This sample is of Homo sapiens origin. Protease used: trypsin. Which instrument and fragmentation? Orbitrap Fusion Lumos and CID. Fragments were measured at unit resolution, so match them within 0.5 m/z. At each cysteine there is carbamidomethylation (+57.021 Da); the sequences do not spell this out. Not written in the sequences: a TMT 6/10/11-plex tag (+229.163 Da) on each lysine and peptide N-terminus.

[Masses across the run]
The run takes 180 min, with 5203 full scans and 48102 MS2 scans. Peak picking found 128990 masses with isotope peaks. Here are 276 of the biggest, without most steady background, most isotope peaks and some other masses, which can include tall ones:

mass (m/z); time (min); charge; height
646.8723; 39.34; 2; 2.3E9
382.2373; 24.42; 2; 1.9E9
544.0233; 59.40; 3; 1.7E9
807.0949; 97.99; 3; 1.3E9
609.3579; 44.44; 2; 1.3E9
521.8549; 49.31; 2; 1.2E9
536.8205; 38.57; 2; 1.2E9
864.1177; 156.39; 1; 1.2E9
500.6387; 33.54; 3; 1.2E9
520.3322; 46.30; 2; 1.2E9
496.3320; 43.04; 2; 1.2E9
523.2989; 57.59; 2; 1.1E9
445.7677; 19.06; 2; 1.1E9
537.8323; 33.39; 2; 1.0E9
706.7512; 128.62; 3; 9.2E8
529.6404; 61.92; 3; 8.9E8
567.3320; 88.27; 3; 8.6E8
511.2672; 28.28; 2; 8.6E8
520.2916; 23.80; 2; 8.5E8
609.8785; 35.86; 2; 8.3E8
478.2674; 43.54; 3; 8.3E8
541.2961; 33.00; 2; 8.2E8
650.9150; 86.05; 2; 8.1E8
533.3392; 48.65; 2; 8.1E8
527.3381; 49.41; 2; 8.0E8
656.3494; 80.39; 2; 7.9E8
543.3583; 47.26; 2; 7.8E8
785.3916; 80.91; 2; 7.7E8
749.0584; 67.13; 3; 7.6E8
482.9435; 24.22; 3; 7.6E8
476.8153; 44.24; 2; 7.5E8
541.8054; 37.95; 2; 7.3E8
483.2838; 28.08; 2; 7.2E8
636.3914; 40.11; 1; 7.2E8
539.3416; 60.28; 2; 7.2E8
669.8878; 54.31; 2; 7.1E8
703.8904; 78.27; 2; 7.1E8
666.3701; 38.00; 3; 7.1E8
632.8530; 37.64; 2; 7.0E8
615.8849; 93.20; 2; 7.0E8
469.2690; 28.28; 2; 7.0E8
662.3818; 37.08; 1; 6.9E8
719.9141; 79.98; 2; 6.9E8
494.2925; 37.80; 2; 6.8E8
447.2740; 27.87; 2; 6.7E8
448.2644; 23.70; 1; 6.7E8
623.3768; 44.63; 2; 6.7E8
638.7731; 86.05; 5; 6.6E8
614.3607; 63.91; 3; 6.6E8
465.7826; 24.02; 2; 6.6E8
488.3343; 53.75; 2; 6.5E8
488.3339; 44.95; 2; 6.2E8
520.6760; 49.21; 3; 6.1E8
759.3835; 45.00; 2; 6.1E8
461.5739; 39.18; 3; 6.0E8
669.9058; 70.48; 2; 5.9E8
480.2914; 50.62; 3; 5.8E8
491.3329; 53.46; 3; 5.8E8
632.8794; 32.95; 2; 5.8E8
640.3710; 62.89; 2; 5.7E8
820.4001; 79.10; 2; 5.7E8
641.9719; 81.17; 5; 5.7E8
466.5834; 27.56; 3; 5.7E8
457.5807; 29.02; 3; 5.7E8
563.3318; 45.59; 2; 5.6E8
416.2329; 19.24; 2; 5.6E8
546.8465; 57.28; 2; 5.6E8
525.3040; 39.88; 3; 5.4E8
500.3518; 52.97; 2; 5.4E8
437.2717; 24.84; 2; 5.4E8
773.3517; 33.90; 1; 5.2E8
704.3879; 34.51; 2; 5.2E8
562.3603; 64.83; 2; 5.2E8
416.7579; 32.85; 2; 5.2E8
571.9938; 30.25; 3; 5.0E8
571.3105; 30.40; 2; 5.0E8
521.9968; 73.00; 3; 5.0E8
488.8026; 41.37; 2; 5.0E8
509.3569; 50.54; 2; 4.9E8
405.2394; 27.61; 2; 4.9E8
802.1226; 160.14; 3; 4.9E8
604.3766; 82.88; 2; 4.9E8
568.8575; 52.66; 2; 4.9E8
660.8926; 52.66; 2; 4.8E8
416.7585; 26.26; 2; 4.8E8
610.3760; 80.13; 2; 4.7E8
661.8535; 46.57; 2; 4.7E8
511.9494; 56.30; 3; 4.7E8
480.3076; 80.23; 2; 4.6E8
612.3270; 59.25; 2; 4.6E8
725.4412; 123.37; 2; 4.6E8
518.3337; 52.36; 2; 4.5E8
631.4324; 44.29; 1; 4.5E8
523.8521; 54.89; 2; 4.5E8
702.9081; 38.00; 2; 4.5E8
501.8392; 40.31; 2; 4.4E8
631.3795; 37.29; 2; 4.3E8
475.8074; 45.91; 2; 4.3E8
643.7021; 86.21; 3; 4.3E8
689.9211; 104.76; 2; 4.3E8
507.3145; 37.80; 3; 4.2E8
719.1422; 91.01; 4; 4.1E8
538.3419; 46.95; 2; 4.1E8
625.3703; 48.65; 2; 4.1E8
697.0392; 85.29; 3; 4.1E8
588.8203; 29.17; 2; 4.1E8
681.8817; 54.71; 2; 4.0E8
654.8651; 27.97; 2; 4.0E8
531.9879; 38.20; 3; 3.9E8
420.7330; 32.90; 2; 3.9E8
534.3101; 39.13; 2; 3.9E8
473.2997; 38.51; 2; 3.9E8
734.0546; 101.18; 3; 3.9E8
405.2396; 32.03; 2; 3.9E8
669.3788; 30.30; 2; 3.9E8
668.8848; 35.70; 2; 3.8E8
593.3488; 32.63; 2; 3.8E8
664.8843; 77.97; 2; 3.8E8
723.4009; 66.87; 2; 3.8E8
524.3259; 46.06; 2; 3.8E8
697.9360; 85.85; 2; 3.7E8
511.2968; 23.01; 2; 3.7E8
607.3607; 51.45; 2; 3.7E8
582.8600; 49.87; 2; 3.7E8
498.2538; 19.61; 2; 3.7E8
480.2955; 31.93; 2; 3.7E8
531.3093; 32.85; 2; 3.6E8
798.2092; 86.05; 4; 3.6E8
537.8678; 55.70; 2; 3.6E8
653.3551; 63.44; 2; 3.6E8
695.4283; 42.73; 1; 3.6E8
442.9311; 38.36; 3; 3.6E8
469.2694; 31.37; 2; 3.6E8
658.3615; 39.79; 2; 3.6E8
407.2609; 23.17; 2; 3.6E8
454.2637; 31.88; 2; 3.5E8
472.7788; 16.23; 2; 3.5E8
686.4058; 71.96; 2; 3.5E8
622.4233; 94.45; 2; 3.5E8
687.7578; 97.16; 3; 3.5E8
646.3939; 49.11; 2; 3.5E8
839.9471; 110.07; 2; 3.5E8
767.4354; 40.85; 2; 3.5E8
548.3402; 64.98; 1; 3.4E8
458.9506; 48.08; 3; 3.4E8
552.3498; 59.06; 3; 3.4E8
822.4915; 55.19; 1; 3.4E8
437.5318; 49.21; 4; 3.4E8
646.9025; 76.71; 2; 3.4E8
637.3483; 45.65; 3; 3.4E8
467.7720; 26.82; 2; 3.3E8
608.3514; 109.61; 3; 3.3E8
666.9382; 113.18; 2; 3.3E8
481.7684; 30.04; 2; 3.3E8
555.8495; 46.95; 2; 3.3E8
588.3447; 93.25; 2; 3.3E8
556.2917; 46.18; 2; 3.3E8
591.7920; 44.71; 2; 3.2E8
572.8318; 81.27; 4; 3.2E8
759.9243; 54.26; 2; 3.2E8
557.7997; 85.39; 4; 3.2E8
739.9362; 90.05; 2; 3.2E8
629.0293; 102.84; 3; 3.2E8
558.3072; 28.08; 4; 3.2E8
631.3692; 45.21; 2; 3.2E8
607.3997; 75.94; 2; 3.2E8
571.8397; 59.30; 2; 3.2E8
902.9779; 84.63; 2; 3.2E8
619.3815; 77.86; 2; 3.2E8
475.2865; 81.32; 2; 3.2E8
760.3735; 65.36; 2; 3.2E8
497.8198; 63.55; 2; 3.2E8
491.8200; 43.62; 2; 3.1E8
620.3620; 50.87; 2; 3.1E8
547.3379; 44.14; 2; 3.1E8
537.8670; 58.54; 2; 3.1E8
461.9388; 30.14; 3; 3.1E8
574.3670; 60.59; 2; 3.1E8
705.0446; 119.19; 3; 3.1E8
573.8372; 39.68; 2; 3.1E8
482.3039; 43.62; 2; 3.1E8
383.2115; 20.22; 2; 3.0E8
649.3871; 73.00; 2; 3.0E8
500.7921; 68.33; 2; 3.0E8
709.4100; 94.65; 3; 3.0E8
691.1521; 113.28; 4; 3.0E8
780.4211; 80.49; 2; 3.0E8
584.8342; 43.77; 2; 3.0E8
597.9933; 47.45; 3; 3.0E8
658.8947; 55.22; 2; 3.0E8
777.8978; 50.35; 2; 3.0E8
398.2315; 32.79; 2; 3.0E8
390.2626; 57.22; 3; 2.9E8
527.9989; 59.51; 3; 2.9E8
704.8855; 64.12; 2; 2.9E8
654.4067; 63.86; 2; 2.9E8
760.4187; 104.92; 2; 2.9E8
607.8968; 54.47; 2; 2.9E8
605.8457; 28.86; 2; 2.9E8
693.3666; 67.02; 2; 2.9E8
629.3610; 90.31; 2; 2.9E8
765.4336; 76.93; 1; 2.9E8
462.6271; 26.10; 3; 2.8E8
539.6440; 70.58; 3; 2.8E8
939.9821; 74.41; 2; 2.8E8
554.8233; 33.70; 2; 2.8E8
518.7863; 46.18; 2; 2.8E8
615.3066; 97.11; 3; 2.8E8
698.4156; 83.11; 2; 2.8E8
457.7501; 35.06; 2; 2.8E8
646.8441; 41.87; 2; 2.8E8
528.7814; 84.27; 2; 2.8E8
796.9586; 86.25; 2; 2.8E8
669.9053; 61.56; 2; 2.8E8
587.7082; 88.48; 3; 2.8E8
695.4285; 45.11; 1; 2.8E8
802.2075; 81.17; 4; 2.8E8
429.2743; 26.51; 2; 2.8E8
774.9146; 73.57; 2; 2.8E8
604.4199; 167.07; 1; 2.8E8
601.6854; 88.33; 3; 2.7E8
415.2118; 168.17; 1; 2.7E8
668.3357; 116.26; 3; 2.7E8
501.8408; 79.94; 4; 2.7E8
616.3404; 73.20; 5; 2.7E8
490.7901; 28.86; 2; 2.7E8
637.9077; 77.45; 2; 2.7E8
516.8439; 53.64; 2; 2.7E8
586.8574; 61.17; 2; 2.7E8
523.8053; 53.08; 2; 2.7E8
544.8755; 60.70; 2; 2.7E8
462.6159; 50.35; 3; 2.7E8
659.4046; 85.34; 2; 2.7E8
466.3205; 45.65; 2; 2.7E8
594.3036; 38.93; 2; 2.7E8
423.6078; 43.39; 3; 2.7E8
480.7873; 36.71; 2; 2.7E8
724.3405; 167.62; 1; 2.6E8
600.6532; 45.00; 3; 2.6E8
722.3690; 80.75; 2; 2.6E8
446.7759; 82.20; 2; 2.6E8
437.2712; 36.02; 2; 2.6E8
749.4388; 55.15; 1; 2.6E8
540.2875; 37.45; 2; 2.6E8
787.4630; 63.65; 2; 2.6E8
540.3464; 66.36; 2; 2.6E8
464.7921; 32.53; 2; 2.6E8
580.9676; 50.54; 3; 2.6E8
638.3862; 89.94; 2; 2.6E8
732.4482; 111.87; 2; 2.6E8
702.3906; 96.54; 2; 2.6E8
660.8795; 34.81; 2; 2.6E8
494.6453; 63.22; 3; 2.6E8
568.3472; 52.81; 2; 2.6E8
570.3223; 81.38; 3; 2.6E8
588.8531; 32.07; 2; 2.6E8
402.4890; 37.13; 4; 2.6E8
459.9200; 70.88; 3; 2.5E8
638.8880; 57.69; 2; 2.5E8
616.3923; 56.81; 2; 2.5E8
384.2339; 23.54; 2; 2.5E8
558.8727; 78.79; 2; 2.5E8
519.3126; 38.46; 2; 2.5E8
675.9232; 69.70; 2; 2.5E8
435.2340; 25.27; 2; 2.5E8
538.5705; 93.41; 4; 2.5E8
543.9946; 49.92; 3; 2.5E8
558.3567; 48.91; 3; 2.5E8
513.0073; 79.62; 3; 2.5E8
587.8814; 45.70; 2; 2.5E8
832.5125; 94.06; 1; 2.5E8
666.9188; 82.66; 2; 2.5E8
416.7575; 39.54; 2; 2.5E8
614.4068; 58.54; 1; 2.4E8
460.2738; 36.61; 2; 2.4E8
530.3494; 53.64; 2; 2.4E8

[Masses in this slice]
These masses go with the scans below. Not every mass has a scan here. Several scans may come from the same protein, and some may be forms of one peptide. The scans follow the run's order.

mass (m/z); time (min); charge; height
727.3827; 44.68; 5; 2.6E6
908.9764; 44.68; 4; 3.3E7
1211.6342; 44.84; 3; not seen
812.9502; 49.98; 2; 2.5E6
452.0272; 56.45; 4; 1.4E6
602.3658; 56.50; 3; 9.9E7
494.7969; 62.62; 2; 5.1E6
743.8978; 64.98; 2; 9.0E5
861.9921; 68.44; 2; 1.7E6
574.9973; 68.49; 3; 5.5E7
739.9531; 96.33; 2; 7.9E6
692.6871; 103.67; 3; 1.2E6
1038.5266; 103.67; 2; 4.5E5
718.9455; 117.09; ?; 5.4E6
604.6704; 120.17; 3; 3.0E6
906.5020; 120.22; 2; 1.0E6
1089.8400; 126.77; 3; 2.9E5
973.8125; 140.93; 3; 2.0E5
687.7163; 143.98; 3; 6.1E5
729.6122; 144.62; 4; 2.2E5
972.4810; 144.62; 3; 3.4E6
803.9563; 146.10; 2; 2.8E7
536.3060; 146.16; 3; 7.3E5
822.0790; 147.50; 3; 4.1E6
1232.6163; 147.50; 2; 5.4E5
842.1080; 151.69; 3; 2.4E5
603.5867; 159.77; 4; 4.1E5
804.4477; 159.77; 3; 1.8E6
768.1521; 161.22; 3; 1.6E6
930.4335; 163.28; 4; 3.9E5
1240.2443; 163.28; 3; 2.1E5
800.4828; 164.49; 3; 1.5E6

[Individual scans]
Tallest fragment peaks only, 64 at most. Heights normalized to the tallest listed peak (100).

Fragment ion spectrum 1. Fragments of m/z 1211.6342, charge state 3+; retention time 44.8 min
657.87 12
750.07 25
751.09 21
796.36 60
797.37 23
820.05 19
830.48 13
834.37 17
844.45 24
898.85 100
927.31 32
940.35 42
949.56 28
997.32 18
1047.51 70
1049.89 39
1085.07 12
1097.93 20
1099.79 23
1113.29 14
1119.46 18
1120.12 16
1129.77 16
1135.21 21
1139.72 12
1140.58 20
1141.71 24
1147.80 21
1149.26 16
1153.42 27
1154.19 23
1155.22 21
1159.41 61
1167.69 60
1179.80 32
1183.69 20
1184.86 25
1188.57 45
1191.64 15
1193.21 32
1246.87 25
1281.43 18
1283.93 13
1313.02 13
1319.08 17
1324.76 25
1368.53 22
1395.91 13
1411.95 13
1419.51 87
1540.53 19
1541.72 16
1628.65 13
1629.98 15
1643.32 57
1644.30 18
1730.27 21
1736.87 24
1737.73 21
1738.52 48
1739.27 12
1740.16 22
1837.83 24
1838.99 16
Peak assignments: y8 at 796.36; y14 at 1368.53; y18 at 1736.87; y19 at 1837.83; y23++ at 1246.87; y27+++ at 1049.89; b3 at 844.45; b6 at 1141.71; b10++ at 898.85; b13++ at 1047.51; b21++ at 1419.51; b26++ at 1643.32; b16-H2O++ at 1167.69; y8 isotope at 797.37; y18 isotope at 1737.73; y19 isotope at 1838.99
First choice: QEKPAEKPAETPVATSPTATDSTSGDSSR (prob. 99%)
Protein: UV excision repair protein RAD23 homolog B (RAD23B, P54727)

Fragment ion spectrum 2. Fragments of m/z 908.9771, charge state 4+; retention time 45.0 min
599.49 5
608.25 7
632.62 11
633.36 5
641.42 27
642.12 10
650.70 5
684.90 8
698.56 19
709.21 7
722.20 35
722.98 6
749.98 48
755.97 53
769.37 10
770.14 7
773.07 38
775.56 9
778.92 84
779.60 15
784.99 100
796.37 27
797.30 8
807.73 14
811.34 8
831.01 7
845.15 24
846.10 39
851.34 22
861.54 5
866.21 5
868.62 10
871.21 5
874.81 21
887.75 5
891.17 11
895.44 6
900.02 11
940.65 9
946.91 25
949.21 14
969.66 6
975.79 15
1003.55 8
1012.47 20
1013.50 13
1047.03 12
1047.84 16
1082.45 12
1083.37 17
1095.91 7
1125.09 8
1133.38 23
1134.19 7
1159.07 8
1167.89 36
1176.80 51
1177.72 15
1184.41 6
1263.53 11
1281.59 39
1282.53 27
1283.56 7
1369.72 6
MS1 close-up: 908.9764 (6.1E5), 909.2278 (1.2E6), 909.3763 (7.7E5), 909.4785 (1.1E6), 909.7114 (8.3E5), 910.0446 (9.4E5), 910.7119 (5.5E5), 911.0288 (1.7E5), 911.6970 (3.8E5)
Peak assignments: y6 at 608.25; y7 at 709.21; y8 at 796.37; y10 at 1012.47; y12 at 1184.41; y13 at 1281.59; y13++ at 641.42; y14++ at 684.90; b7++ at 749.98; b11++ at 949.21; b14+++ at 722.20; b15++ at 1133.38; b15+++ at 755.97; b16++ at 1176.80; b16+++ at 784.99; y13-H2O at 1263.53; b16-H2O++ at 1167.89; b19+++ or y24+++ at 874.81; y8 isotope at 797.30; y10 isotope at 1013.50; y13 isotope at 1282.53
First choice: QEKPAEKPAETPVATSPTATDSTSGDSSR (prob. 99%)
Protein: UV excision repair protein RAD23 homolog B (RAD23B, P54727)

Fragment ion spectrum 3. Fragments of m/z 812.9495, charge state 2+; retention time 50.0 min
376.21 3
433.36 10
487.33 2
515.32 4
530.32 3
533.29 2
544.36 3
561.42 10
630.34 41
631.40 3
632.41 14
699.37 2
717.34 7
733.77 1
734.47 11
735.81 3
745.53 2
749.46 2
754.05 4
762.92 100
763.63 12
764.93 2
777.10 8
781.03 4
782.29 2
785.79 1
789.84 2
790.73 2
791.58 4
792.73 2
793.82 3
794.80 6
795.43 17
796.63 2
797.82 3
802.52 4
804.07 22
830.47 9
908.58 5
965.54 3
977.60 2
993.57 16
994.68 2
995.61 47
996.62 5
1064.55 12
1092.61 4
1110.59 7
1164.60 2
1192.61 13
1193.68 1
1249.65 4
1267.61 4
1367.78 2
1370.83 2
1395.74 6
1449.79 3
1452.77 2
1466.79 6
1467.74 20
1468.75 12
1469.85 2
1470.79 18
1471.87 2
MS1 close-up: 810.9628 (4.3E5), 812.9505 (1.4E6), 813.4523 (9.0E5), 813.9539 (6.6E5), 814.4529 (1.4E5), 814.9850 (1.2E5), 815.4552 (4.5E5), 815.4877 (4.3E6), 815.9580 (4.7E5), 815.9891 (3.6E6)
Peak assignments: no ion series assigned
First choice: no reliable match

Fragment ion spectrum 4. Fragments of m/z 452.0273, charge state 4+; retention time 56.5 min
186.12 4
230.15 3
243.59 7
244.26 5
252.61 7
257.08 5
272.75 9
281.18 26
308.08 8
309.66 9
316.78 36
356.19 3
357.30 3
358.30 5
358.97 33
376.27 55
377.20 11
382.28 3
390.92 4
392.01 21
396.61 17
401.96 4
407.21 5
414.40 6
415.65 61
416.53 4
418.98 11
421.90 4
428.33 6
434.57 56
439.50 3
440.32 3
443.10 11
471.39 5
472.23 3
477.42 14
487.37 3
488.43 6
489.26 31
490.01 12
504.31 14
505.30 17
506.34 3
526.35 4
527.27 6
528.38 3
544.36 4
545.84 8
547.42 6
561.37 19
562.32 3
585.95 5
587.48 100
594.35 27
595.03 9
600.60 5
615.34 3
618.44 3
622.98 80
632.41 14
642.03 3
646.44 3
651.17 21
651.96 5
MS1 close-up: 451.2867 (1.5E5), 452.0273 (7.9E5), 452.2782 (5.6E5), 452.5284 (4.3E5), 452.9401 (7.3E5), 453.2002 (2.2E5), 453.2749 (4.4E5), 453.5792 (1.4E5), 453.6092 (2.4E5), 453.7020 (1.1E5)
Peak assignments: y1 at 376.27; y2 at 504.31; y3 at 561.37; y3++ at 281.18; y4 at 632.41; y4++ at 316.78; b4++ at 415.65; b5++ at 489.26; b7++ at 587.48; b8++ at 622.98; y1 isotope at 377.20; y3 isotope at 562.32
First choice: GKDAFPVAGQK (prob. 99%)
Protein: UV excision repair protein RAD23 homolog B (RAD23B, P54727)

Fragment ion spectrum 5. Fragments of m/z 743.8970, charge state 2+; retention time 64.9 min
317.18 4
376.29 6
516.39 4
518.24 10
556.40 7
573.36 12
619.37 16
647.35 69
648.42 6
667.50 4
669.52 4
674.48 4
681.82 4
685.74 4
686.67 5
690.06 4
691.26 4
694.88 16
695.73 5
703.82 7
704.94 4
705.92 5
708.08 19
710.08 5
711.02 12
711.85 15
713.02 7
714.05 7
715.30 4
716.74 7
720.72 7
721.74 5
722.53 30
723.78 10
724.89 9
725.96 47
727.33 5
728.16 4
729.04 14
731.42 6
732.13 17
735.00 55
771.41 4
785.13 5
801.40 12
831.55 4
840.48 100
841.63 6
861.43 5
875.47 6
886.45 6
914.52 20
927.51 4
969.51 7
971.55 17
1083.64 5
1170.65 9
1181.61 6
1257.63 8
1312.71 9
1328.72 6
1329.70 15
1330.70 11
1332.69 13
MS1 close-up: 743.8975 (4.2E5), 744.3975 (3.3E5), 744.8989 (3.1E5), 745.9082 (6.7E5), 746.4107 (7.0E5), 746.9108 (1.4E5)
Peak assignments: y4 at 516.39; y5 at 573.36; y8 at 840.48; y9 at 969.51; y10 at 1083.64; y11 at 1170.65; b1 at 317.18; b3 at 518.24; b4 at 647.35; b6 at 801.40; b7 at 914.52; b8 at 971.55; b10 at 1181.61; b11 at 1312.71; y5-NH3 at 556.40; b5-NH3 at 727.33; a2 at 376.29; a4 at 619.37; precursor-H2O++ at 735.00; b4 isotope at 648.42; y8 isotope at 841.63
First choice: SSNEPGIGPLMR (prob. 99%)
Protein: E3 ubiquitin-protein ligase UBR4 (UBR4, Q5T4S7)

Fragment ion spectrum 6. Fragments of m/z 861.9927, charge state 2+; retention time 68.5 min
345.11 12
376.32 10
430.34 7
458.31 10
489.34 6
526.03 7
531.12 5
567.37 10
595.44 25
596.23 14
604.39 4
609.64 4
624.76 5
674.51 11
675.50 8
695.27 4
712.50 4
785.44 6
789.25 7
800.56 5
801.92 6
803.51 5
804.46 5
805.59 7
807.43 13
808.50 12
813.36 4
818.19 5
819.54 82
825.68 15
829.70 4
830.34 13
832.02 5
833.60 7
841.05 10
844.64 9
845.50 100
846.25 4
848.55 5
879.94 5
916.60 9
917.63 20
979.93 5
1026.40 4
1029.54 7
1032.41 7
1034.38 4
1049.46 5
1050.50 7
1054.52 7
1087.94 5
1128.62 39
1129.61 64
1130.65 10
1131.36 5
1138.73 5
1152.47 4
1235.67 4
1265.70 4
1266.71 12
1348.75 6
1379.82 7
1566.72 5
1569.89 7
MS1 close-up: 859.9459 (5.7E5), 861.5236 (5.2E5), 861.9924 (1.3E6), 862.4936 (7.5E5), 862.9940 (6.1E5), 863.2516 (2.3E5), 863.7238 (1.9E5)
Peak assignments: y1 at 376.32; y2 at 489.34; y4 at 674.51; y5 at 803.51; y6 at 916.60; y8 at 1128.62; y9 at 1265.70; b1 at 345.11; b2 at 458.31; b3 at 595.44; b5 at 807.43; b7 at 1049.46; y5-H2O at 785.44; a2 at 430.34; a3 at 567.37
First choice: DLHPDLEGQLK (prob. 99%)
Protein: UDP-glucose:glycoprotein glucosyltransferase 1 (UGGT1, Q9NYU2)

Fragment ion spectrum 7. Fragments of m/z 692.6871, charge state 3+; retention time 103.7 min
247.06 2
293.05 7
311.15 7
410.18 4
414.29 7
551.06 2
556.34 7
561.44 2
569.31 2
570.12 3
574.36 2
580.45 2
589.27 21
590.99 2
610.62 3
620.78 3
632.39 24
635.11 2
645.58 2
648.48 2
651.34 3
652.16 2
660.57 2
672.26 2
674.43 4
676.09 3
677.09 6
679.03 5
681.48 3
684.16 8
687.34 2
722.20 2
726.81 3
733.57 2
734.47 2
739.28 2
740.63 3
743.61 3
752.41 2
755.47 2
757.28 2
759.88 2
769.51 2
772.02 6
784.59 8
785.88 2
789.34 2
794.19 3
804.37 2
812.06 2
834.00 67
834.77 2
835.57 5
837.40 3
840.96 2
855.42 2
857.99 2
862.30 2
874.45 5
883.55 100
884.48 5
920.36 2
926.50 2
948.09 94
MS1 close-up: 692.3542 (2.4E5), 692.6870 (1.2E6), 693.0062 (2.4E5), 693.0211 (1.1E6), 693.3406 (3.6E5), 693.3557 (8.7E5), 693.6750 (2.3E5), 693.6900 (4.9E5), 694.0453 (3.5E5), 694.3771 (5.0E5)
Peak assignments: y2 at 311.15; y3 at 410.18; b5 at 733.57; b12++ at 784.59; b13++ at 834.00; b14++ at 883.55; b15++ at 948.09
First choice: AVYLGELPHDQDVVEY (prob. 99%)
Protein: UDP-glucose:glycoprotein glucosyltransferase 1 (UGGT1, Q9NYU2)

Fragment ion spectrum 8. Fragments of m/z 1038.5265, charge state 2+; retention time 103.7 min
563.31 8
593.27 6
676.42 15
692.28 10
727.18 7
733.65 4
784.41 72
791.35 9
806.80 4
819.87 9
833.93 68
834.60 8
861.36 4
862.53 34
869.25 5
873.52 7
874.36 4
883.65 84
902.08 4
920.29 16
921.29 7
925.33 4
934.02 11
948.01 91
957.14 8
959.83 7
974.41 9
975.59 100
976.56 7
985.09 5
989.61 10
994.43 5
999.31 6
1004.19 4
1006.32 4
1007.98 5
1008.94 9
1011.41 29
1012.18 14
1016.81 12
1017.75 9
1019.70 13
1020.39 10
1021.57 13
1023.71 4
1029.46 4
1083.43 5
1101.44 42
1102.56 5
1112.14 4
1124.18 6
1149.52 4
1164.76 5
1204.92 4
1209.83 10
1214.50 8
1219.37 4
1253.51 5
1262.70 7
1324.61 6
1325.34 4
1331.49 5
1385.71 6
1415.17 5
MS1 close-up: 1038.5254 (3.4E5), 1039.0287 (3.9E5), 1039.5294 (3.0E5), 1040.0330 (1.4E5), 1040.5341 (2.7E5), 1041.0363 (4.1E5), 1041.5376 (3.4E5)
The same neutral mass as scan 7, at another charge and at about the same time. Shared peaks include scan 7's b12++, b13++, b14++ and b15++.
Peak assignments: y9 at 1101.44; y10 at 1214.50; b3 at 563.31; b4 at 676.42; b6 at 862.53; b7 at 975.59; b9 at 1209.83; b10 at 1324.61; b12++ at 784.41; b13++ at 833.93; b14++ at 883.65; b15++ at 948.01; y9-H2O at 1083.43; a6 at 834.60; b7 isotope at 976.56; y9 isotope at 1102.56
First choice: AVYLGELPHDQDVVEY (prob. 99%)
Protein: UDP-glucose:glycoprotein glucosyltransferase 1 (UGGT1, Q9NYU2)

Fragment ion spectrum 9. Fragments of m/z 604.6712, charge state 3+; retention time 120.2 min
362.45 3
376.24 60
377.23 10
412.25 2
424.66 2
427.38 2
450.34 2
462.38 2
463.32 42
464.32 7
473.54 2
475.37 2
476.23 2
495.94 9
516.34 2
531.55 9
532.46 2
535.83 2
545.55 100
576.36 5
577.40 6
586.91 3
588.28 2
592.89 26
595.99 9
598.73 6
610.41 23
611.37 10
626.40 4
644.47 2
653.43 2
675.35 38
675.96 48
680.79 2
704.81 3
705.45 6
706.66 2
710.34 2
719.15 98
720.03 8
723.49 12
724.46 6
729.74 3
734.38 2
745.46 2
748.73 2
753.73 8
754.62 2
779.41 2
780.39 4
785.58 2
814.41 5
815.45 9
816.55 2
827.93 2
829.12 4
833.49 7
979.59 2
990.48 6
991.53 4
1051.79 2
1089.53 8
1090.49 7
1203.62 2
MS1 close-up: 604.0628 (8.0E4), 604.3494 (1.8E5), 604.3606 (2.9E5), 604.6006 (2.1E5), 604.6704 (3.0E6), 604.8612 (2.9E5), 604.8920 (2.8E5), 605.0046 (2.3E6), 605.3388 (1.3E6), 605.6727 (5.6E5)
Peak assignments: y1 at 376.24; y2 at 463.32; y3 at 610.41; y4 at 723.49; y4++ at 362.45; b4 at 644.47; b7 at 990.48; b7++ at 495.94; b8 at 1089.53; b8++ at 545.55; b10++ at 675.35; b11++ at 719.15; y4-H2O at 705.45; b4-H2O at 626.40; b9-H2O++ at 592.89; y1 isotope at 377.23; y2 isotope at 464.32; y3 isotope at 611.37; y4 isotope at 724.46; b7 isotope at 991.53; b8 isotope at 1090.49
First choice: LDSVACDVLFSK (prob. 99%)
Protein: E3 ubiquitin-protein ligase UBR4 (UBR4, Q5T4S7)

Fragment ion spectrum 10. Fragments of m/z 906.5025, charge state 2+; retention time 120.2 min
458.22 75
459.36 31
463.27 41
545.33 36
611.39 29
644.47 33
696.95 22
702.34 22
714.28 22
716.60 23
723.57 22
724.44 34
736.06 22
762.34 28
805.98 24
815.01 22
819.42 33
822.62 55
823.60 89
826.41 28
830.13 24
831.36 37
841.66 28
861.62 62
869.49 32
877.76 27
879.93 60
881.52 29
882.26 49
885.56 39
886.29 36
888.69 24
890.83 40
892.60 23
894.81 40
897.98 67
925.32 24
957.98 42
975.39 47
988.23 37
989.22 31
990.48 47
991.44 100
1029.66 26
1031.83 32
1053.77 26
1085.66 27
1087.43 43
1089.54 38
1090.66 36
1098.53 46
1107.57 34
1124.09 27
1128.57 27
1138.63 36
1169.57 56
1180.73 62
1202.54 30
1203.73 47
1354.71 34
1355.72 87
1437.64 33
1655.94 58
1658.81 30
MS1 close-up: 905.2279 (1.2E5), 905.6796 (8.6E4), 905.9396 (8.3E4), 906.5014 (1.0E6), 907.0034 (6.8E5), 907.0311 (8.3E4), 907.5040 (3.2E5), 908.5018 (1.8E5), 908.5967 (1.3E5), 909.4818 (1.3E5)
Same neutral mass as scan 9, in a different charge state and at about the same time. Shared peaks include that scan's b4, b7, b8, y2 and y4.
Peak assignments: y2 at 463.27; y4 at 723.57; y5 at 822.62; y10 at 1354.71; b2 at 458.22; b3 at 545.33; b4 at 644.47; b7 at 990.48; b8 at 1089.54; b9 at 1202.54; b2 isotope at 459.36
First choice: LDSVACDVLFSK (prob. 99%)
Protein: E3 ubiquitin-protein ligase UBR4 (UBR4, Q5T4S7)

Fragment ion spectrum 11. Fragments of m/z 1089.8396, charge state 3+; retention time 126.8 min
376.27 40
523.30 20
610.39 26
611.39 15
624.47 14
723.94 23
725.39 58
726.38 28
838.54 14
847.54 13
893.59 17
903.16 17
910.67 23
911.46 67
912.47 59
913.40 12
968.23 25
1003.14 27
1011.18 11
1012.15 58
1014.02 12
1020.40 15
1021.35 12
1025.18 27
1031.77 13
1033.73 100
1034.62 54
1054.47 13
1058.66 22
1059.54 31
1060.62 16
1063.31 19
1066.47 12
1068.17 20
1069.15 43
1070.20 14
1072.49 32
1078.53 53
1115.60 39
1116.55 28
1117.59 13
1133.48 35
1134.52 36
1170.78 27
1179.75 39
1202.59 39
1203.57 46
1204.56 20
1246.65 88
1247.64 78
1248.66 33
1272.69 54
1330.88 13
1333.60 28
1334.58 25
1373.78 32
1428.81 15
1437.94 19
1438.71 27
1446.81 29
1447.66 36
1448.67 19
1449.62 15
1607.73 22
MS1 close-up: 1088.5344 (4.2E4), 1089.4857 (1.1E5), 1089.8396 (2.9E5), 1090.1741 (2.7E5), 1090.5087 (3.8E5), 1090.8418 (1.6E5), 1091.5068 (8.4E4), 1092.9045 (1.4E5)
Peak assignments: y1 at 376.27; y2 at 523.30; y3 at 610.39; y4 at 725.39; y5 at 911.46; y6 at 1058.66; y7 at 1115.60; y8 at 1202.59; y14++ at 910.67; y15++ at 968.23; b7 at 1020.40; b8 at 1133.48; b10 at 1333.60; b14++ at 847.54; b17++ at 1033.73; b24++ at 1446.81; b14-H2O++ at 838.54; y17++ or b18-H2O++ at 1068.17; b9 or y20++ at 1246.65; y4 isotope at 726.38; y7 isotope at 1116.55; b10 isotope at 1334.58
First choice: ADM[Oxidation]VNEDLLSDGTSENESGFWDSFK (prob. 99%)
Protein: UDP-glucose:glycoprotein glucosyltransferase 1 (UGGT1, Q9NYU2)

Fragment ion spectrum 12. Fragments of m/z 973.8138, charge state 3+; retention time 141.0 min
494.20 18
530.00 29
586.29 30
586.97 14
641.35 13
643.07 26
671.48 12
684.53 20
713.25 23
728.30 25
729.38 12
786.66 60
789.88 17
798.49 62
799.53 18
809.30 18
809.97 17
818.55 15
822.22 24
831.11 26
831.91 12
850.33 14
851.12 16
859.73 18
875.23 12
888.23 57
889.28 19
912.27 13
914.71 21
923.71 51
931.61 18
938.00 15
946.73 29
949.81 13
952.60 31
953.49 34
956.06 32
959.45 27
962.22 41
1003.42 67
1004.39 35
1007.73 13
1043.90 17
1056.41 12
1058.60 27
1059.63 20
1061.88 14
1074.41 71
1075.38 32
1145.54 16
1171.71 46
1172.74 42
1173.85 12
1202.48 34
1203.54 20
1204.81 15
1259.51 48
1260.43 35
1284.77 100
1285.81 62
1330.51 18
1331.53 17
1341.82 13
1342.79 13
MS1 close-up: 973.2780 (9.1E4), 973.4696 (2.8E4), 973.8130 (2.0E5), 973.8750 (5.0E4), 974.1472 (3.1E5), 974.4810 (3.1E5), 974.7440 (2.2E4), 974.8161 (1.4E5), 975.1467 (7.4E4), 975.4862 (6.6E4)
Peak assignments: y3 at 494.20; y4 at 641.35; y5 at 728.30; y7 at 1003.42; y8 at 1074.41; y9 at 1145.54; y10 at 1202.48; y11 at 1259.51; y12 at 1330.51; y14++ at 789.88; y15++ at 818.55; y17++ at 931.61; b4 at 684.53; b5 at 798.49; b7 at 1058.60; b8 at 1171.71; b9 at 1284.77; b10 at 1341.82; b13++ at 831.11; b14++ at 859.73; b16++ at 923.71; y8-H2O at 1056.41; b12-H2O++ at 786.66; b16-H2O++ at 914.71; b18-H2O++ at 1007.73; b21-H2O++ at 1204.81; b15++ or y6 at 888.23; y5 isotope at 729.38; b5 isotope at 799.53; y7 isotope at 1004.39; b7 isotope at 1059.63; y8 isotope at 1075.38; b8 isotope at 1172.74; y10 isotope at 1203.54; y11 isotope at 1260.43; b9 isotope at 1285.81; y12 isotope at 1331.53; b10 isotope at 1342.79
First choice: VIEINPYLLGTM[Oxidation]AGGAADCSFW[Trp->Kynurenin]ER (prob. 85%)
Protein: Proteasome subunit beta type-5 (PSMB5, P28074)

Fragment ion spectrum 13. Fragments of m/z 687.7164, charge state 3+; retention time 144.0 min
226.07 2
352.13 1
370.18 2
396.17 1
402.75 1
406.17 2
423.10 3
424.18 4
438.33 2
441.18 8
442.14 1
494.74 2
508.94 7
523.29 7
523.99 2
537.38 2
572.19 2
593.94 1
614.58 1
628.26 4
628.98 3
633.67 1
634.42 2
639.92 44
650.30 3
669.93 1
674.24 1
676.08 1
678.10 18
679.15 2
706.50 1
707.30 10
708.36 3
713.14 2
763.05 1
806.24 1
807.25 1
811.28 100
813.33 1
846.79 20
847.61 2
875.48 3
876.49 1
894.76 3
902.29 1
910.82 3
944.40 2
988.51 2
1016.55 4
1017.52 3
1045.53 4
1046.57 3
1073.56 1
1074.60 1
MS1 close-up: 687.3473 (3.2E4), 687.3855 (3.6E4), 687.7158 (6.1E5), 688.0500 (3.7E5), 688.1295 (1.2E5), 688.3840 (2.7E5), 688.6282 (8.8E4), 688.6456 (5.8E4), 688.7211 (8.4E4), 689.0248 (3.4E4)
Peak assignments: y5 at 650.30; y6 at 707.30; y9 at 1016.55; y9++ at 508.94; y10 at 1073.56; y10++ at 537.38; b6 at 875.48; b7 at 988.51; b8 at 1045.53; b8++ at 523.29; b10++ at 628.26; b11++ at 678.10; y6 isotope at 708.36; b6 isotope at 876.49; y9 isotope at 1017.52
First choice: EANLFALGPLVGDNFVR (prob. 90%)
Protein: Oxidative stress-induced growth inhibitor 2 (OSGIN2, Q9Y236)

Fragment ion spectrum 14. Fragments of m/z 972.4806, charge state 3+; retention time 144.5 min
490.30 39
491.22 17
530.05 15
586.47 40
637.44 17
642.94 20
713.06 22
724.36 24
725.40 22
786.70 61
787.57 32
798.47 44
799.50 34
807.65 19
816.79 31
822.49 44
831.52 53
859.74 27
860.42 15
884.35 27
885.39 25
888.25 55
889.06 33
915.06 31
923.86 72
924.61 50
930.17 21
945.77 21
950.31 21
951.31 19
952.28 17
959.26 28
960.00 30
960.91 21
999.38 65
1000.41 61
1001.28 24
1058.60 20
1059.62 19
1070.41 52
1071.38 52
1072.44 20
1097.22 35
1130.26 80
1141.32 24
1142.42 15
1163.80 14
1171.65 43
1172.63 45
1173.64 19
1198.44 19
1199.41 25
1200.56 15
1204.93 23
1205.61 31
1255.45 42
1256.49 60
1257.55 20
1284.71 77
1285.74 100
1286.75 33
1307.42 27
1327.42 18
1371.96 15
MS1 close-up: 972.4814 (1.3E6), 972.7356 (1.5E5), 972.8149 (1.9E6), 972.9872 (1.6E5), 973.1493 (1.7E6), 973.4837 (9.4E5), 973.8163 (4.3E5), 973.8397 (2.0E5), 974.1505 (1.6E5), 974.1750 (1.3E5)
Compared with scan 12, this peptide measures about 4.00 Da lighter. Shared peaks include that scan's b5, b7, b8, b9, b14++ and b16++. Shifted by that mass: scan 12's y3 to 490.30, y5 to 724.36, y7 to 999.38, y8 to 1070.41, y9 to 1141.32.
Peak assignments: y3 at 490.30; y5 at 724.36; y6 at 884.35; y7 at 999.38; y8 at 1070.41; y9 at 1141.32; y10 at 1198.44; y11 at 1255.45; y15++ at 816.79; b5 at 798.47; b7 at 1058.60; b8 at 1171.65; b9 at 1284.71; b14++ at 859.74; b15++ at 888.25; b16++ at 923.86; b17++ at 959.26; y3 isotope at 491.22; y9 isotope at 1142.42
First choice: VIEINPYLLGTM[Oxidation]AGGAADCSFWER (prob. 99%)
Protein: Proteasome subunit beta type-5 (PSMB5, P28074)

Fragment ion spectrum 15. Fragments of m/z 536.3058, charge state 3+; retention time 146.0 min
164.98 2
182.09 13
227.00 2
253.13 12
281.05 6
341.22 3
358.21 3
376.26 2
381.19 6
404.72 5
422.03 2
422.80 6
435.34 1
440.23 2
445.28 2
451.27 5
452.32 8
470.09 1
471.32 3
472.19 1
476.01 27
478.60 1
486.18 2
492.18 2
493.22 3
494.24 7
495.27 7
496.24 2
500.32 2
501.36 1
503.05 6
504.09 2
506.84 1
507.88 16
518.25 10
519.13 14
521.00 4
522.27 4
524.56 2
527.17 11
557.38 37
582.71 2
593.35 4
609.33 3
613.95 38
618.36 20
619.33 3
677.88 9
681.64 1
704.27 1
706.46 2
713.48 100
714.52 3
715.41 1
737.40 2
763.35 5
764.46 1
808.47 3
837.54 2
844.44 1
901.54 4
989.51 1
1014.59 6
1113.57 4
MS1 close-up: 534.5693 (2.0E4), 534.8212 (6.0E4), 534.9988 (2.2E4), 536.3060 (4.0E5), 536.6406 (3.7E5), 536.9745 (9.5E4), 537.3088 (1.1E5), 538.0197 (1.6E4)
Peak assignments: y1 at 182.09; y2 at 253.13; y3 at 381.19; y4 at 494.24; y5 at 593.35; y6 at 706.46; y7 at 763.35; y9 at 989.51; b3 at 471.32; b4 at 618.36; b6 at 844.44; b6++ at 422.80; b7 at 901.54; b7++ at 451.27; b8 at 1014.59; b8++ at 507.88; b9 at 1113.57; b9++ at 557.38; b10++ at 613.95; b11++ at 677.88; b12++ at 713.48; b4 isotope at 619.33; y7 isotope at 764.46
First choice: ALGFPEGLVIQAY (prob. 90%)
Protein: UV excision repair protein RAD23 homolog B (RAD23B, P54727)

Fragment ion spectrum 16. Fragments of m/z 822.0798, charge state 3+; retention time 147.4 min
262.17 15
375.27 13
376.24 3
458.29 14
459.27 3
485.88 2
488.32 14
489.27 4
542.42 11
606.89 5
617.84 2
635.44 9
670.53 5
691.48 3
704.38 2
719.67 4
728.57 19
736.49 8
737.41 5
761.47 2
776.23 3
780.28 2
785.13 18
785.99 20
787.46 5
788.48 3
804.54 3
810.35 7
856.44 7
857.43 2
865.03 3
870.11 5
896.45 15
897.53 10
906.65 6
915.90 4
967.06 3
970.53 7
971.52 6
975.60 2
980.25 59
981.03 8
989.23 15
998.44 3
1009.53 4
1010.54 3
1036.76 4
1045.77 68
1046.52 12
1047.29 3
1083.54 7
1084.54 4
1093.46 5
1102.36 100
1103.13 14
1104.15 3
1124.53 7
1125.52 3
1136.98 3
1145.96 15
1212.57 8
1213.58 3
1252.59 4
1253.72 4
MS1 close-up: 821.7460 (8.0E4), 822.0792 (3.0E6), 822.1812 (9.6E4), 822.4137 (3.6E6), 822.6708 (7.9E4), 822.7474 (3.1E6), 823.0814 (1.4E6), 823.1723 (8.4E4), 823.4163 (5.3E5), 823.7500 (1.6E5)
Peak assignments: y2 at 262.17; y3 at 375.27; y4 at 488.32; y5 at 635.44; y6 at 736.49; y7 at 896.45; y8 at 1009.53; y9 at 1124.53; y10 at 1252.59; y11++ at 691.48; b2 at 458.29; b6 at 856.44; b7 at 970.53; b8 at 1083.54; b8++ at 542.42; b9 at 1212.57; b9++ at 606.89; b11++ at 728.57; b12++ at 785.13; b13++ at 865.03; b15++ at 989.23; b16++ at 1045.77; b17++ at 1102.36; b18++ at 1145.96; b15-H2O++ at 980.25; y3 isotope at 376.24; b2 isotope at 459.27; y4 isotope at 489.27; y6 isotope at 737.41; b6 isotope at 857.43; y7 isotope at 897.53; y8 isotope at 1010.54; b8 isotope at 1084.54; y9 isotope at 1125.52; b9 isotope at 1213.58; y10 isotope at 1253.72
First choice: EVPDGENLEQDLCTFLISR (prob. 99%)
Protein: Phosphatidylinositol 3-kinase catalytic subunit type 3 (PIK3C3, Q8NEB9)

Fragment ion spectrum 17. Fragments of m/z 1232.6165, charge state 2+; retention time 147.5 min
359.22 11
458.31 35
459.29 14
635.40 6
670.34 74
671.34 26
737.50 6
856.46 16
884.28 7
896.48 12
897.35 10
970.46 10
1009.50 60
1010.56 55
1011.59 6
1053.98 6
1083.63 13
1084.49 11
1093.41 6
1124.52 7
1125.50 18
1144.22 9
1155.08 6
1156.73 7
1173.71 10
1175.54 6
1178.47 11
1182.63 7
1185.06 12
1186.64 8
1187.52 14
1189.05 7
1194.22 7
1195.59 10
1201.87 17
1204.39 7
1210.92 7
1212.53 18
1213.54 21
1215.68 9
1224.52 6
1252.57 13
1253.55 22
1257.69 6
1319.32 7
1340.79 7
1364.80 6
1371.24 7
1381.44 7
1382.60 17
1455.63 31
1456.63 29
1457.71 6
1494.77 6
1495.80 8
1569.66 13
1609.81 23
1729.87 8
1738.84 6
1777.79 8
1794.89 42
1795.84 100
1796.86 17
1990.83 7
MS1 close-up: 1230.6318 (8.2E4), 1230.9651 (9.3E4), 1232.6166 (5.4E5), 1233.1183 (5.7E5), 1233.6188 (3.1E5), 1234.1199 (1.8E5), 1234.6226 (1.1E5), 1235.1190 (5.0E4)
The same neutral mass as scan 16, in a different charge state and at about the same time. The peaks in common include scan 16's b7, b8, b9, y5, y7, y8, y9 and y10.
Peak assignments: y5 at 635.40; y7 at 896.48; y8 at 1009.50; y9 at 1124.52; y10 at 1252.57; y12 at 1494.77; y15 at 1794.89; y18++ at 1053.98; b1 at 359.22; b2 at 458.31; b4 at 670.34; b6 at 856.46; b7 at 970.46; b8 at 1083.63; b9 at 1212.53; b10 at 1340.79; b11 at 1455.63; y11-NH3 at 1364.80; y15-NH3 at 1777.79; b9-NH3 at 1195.59; b2 isotope at 459.29; b4 isotope at 671.34; b11 isotope at 1456.63
First choice: EVPDGENLEQDLCTFLISR (prob. 99%)
Protein: Phosphatidylinositol 3-kinase catalytic subunit type 3 (PIK3C3, Q8NEB9)

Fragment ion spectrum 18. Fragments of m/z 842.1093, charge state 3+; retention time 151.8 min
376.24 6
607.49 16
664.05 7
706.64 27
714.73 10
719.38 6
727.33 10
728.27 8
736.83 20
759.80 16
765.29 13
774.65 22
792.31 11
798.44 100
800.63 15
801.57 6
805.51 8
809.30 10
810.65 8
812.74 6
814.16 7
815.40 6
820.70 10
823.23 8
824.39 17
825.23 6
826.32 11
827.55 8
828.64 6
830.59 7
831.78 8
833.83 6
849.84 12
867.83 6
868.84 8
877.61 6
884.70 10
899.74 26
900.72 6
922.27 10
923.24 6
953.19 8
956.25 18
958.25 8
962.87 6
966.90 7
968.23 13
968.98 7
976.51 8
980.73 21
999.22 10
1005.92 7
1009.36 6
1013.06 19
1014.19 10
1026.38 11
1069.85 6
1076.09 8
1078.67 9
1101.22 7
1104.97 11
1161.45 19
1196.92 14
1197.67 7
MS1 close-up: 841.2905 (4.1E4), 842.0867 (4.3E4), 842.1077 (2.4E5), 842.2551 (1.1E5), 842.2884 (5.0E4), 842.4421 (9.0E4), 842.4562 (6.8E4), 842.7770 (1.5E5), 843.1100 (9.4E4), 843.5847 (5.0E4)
Peak assignments: no ion series assigned
First choice: none found

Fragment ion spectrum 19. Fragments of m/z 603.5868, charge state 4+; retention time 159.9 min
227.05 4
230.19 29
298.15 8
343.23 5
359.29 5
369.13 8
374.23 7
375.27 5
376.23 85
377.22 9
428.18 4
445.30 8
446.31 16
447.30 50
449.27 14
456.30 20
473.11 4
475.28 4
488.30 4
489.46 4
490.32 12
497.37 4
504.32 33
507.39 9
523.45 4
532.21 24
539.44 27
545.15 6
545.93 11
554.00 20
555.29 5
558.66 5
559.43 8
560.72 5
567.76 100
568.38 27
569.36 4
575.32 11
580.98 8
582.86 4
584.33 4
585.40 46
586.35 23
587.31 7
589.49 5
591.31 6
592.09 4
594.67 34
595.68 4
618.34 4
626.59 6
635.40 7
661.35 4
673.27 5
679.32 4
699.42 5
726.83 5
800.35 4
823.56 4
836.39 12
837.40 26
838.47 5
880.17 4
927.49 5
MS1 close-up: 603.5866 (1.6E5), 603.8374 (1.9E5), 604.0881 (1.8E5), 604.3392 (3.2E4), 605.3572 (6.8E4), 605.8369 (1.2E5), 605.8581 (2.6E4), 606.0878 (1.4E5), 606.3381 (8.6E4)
Peak assignments: y1 at 376.23; y2 at 507.39; y3 at 635.40; y10++ at 661.35; b1 at 343.23; b4 at 699.42; b6 at 927.49; y2-NH3 at 490.32; y1 isotope at 377.22
First choice: LQEVLDYLTNSASLQMK (prob. 99%)
Protein: NEDD8-activating enzyme E1 catalytic subunit (UBA3, Q8TBC4)

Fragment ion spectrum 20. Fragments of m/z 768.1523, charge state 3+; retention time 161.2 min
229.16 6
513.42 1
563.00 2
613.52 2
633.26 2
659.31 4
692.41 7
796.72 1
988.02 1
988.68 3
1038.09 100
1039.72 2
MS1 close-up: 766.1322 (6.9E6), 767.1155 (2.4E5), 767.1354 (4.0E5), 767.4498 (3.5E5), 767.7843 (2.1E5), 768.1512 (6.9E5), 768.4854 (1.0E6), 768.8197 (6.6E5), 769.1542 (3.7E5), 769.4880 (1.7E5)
Peak assignments: y2 at 229.16; b10++ at 613.52; b18++ at 1038.09
First choice: QLASGLLLVTGPLVLNRVPL (prob. 60%)
Protein: Large ribosomal subunit protein eL6 (RPL6, Q02878), if the peptide is right

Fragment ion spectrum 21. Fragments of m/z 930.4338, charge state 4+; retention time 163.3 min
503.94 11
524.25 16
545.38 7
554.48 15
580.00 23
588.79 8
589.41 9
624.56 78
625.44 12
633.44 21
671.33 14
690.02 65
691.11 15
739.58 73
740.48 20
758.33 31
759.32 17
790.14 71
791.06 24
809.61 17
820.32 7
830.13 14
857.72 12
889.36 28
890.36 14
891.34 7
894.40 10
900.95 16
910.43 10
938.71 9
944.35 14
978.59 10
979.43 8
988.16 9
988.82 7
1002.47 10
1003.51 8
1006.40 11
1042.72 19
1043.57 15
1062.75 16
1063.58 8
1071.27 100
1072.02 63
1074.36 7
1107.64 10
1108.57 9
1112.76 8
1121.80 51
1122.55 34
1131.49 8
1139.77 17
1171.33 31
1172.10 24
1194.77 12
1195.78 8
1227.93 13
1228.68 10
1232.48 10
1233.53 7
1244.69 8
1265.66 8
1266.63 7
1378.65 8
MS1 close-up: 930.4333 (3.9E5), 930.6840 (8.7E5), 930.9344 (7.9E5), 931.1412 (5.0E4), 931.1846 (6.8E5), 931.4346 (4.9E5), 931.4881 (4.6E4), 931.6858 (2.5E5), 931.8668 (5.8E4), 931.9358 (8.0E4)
Peak assignments: y4 at 524.25; y5 at 671.33; y6 at 758.33; y7 at 889.36; y8 at 1002.47; y9 at 1131.49; y10 at 1232.48; y16++ at 978.59; y17++ at 1042.72; y18++ at 1071.27; y19++ at 1121.80; y20++ at 1171.33; y21++ at 1227.93; b5 at 820.32; b7 at 1006.40; b8 at 1107.64; b10 at 1265.66; b11 at 1378.65; b11++ at 690.02; b12++ at 739.58; b13++ at 790.14; b20++ or b9 at 1194.77; y6 isotope at 759.32; y7 isotope at 890.36; y8 isotope at 1003.51; y10 isotope at 1233.53; b10 isotope at 1266.63
First choice: SNLFEDATSALVTGQSYENMVTEIMSM[Oxidation]GYER (prob. 98%)
Protein: UV excision repair protein RAD23 homolog B (RAD23B, P54727)

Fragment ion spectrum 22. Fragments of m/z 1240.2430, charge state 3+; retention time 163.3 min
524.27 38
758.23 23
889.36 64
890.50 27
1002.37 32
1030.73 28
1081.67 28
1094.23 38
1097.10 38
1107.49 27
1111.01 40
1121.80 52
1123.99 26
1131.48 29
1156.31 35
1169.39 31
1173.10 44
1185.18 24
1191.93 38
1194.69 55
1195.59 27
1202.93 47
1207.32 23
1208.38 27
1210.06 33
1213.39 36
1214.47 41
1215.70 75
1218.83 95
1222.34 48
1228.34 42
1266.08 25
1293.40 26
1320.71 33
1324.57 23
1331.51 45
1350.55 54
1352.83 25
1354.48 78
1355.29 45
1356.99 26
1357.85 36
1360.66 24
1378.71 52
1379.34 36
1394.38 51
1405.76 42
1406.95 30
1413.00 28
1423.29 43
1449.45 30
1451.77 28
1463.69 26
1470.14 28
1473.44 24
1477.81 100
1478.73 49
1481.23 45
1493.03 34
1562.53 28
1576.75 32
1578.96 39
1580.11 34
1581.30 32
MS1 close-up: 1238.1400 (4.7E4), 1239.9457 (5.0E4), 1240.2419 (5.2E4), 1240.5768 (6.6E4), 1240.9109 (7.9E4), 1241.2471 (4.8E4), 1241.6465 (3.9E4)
The same neutral mass as scan 21, in a different charge state and at about the same time. Recurring here: that scan's b8, b11, y4, y6, y7, y8, y9 and y19++.
Peak assignments: y4 at 524.27; y6 at 758.23; y7 at 889.36; y8 at 1002.37; y9 at 1131.48; y11 at 1331.51; y13 at 1576.75; y19++ at 1121.80; y24++ at 1356.99; b8 at 1107.49; b11 at 1378.71; b12 at 1477.81; b13 at 1578.96; b25++ at 1481.23; b11-H2O at 1360.66; b9 or b20++ at 1194.69; y7 isotope at 890.50; b12 isotope at 1478.73; b13 isotope at 1580.11
First choice: SNLFEDATSALVTGQSYENMVTEIMSM[Oxidation]GYER (prob. 85%)
Protein: UV excision repair protein RAD23 homolog B (RAD23B, P54727)

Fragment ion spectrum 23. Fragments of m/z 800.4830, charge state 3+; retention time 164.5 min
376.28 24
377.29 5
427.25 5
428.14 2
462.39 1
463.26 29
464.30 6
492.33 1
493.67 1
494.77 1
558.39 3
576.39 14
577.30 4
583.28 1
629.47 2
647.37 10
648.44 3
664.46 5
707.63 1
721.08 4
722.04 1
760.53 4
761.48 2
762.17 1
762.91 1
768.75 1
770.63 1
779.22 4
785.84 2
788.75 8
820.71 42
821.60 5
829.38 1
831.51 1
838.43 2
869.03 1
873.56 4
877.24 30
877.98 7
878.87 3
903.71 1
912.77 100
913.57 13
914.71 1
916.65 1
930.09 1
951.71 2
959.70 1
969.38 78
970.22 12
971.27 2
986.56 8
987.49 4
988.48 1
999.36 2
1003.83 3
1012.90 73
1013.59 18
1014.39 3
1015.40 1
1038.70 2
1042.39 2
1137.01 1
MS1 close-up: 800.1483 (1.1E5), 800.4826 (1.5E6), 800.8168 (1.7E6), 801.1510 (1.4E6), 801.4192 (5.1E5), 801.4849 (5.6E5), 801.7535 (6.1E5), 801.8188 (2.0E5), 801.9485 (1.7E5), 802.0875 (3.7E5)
Peak assignments: y1 at 376.28; y2 at 463.26; y3 at 576.39; y4 at 647.37; y5 at 760.53; b7 at 873.56; b8 at 986.56; b11++ at 664.46; b12++ at 721.08; b14++ at 820.71; b15++ at 877.24; b16++ at 912.77; b17++ at 969.38; b18++ at 1012.90; y3-H2O at 558.39; y1 isotope at 377.29; y2 isotope at 464.30; y3 isotope at 577.30; y4 isotope at 648.44; y5 isotope at 761.48; b8 isotope at 987.49
First choice: SSSPTIALPMLLQALALSK (prob. 90%)
Protein: Anaphase-promoting complex subunit 5 (ANAPC5, Q9UJX4)

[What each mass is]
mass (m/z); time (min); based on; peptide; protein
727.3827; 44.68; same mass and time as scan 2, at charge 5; QEKPAEKPAETPVATSPTATDSTSGDSSR; RAD23B
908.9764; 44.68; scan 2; QEKPAEKPAETPVATSPTATDSTSGDSSR; RAD23B
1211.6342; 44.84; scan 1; QEKPAEKPAETPVATSPTATDSTSGDSSR; RAD23B
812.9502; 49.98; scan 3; unknown; -
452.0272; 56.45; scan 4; GKDAFPVAGQK; RAD23B
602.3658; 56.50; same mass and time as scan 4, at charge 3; GKDAFPVAGQK; RAD23B
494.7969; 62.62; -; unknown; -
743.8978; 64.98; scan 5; SSNEPGIGPLMR; UBR4
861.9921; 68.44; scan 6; DLHPDLEGQLK; UGGT1
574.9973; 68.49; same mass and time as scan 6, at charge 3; DLHPDLEGQLK; UGGT1
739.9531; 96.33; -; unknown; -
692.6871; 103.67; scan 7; AVYLGELPHDQDVVEY; UGGT1
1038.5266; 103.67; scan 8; AVYLGELPHDQDVVEY; UGGT1
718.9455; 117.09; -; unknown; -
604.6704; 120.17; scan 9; LDSVACDVLFSK; UBR4
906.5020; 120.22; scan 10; LDSVACDVLFSK; UBR4
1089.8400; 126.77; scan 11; ADM[Oxidation]VNEDLLSDGTSENESGFWDSFK; UGGT1
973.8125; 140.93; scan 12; VIEINPYLLGTM[Oxidation]AGGAADCSFW[Trp->Kynurenin]ER; PSMB5
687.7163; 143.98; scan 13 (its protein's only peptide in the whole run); EANLFALGPLVGDNFVR; OSGIN2 (rests on one peptide)
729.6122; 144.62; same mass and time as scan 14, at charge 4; VIEINPYLLGTM[Oxidation]AGGAADCSFWER; PSMB5
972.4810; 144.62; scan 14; VIEINPYLLGTM[Oxidation]AGGAADCSFWER; PSMB5
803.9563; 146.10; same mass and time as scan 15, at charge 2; ALGFPEGLVIQAY; RAD23B
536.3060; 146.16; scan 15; ALGFPEGLVIQAY; RAD23B
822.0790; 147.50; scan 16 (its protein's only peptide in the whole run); EVPDGENLEQDLCTFLISR; PIK3C3 (rests on one peptide)
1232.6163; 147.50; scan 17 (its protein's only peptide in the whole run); EVPDGENLEQDLCTFLISR; PIK3C3 (rests on one peptide)
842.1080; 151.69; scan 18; unknown; -
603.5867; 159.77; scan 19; LQEVLDYLTNSASLQMK; UBA3
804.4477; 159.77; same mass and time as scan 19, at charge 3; LQEVLDYLTNSASLQMK; UBA3
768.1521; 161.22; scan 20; QLASGLLLVTGPLVLNRVPL (uncertain); RPL6, if the peptide is right
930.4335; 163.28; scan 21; SNLFEDATSALVTGQSYENMVTEIMSM[Oxidation]GYER; RAD23B
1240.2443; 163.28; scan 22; SNLFEDATSALVTGQSYENMVTEIMSM[Oxidation]GYER; RAD23B
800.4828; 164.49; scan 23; SSSPTIALPMLLQALALSK; ANAPC5

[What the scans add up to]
- Scans 1, 2, 4, 15, 21 and 22: 4 peptides of UV excision repair protein RAD23 homolog B (RAD23B, P54727). These scans cover residues 35-45, 145-204 and 375-387 of its 409 residues.
- Scans 5, 9 and 10: 2 peptides of E3 ubiquitin-protein ligase UBR4 (UBR4, Q5T4S7). These scans cover residues 948-959 and 4373-4384 of its 5183 residues.
- Scans 6, 7, 8 and 11: 3 peptides of UDP-glucose:glycoprotein glucosyltransferase 1 (UGGT1, Q9NYU2). These scans cover residues 292-302, 669-684 and 1213-1237 of its 1555 residues.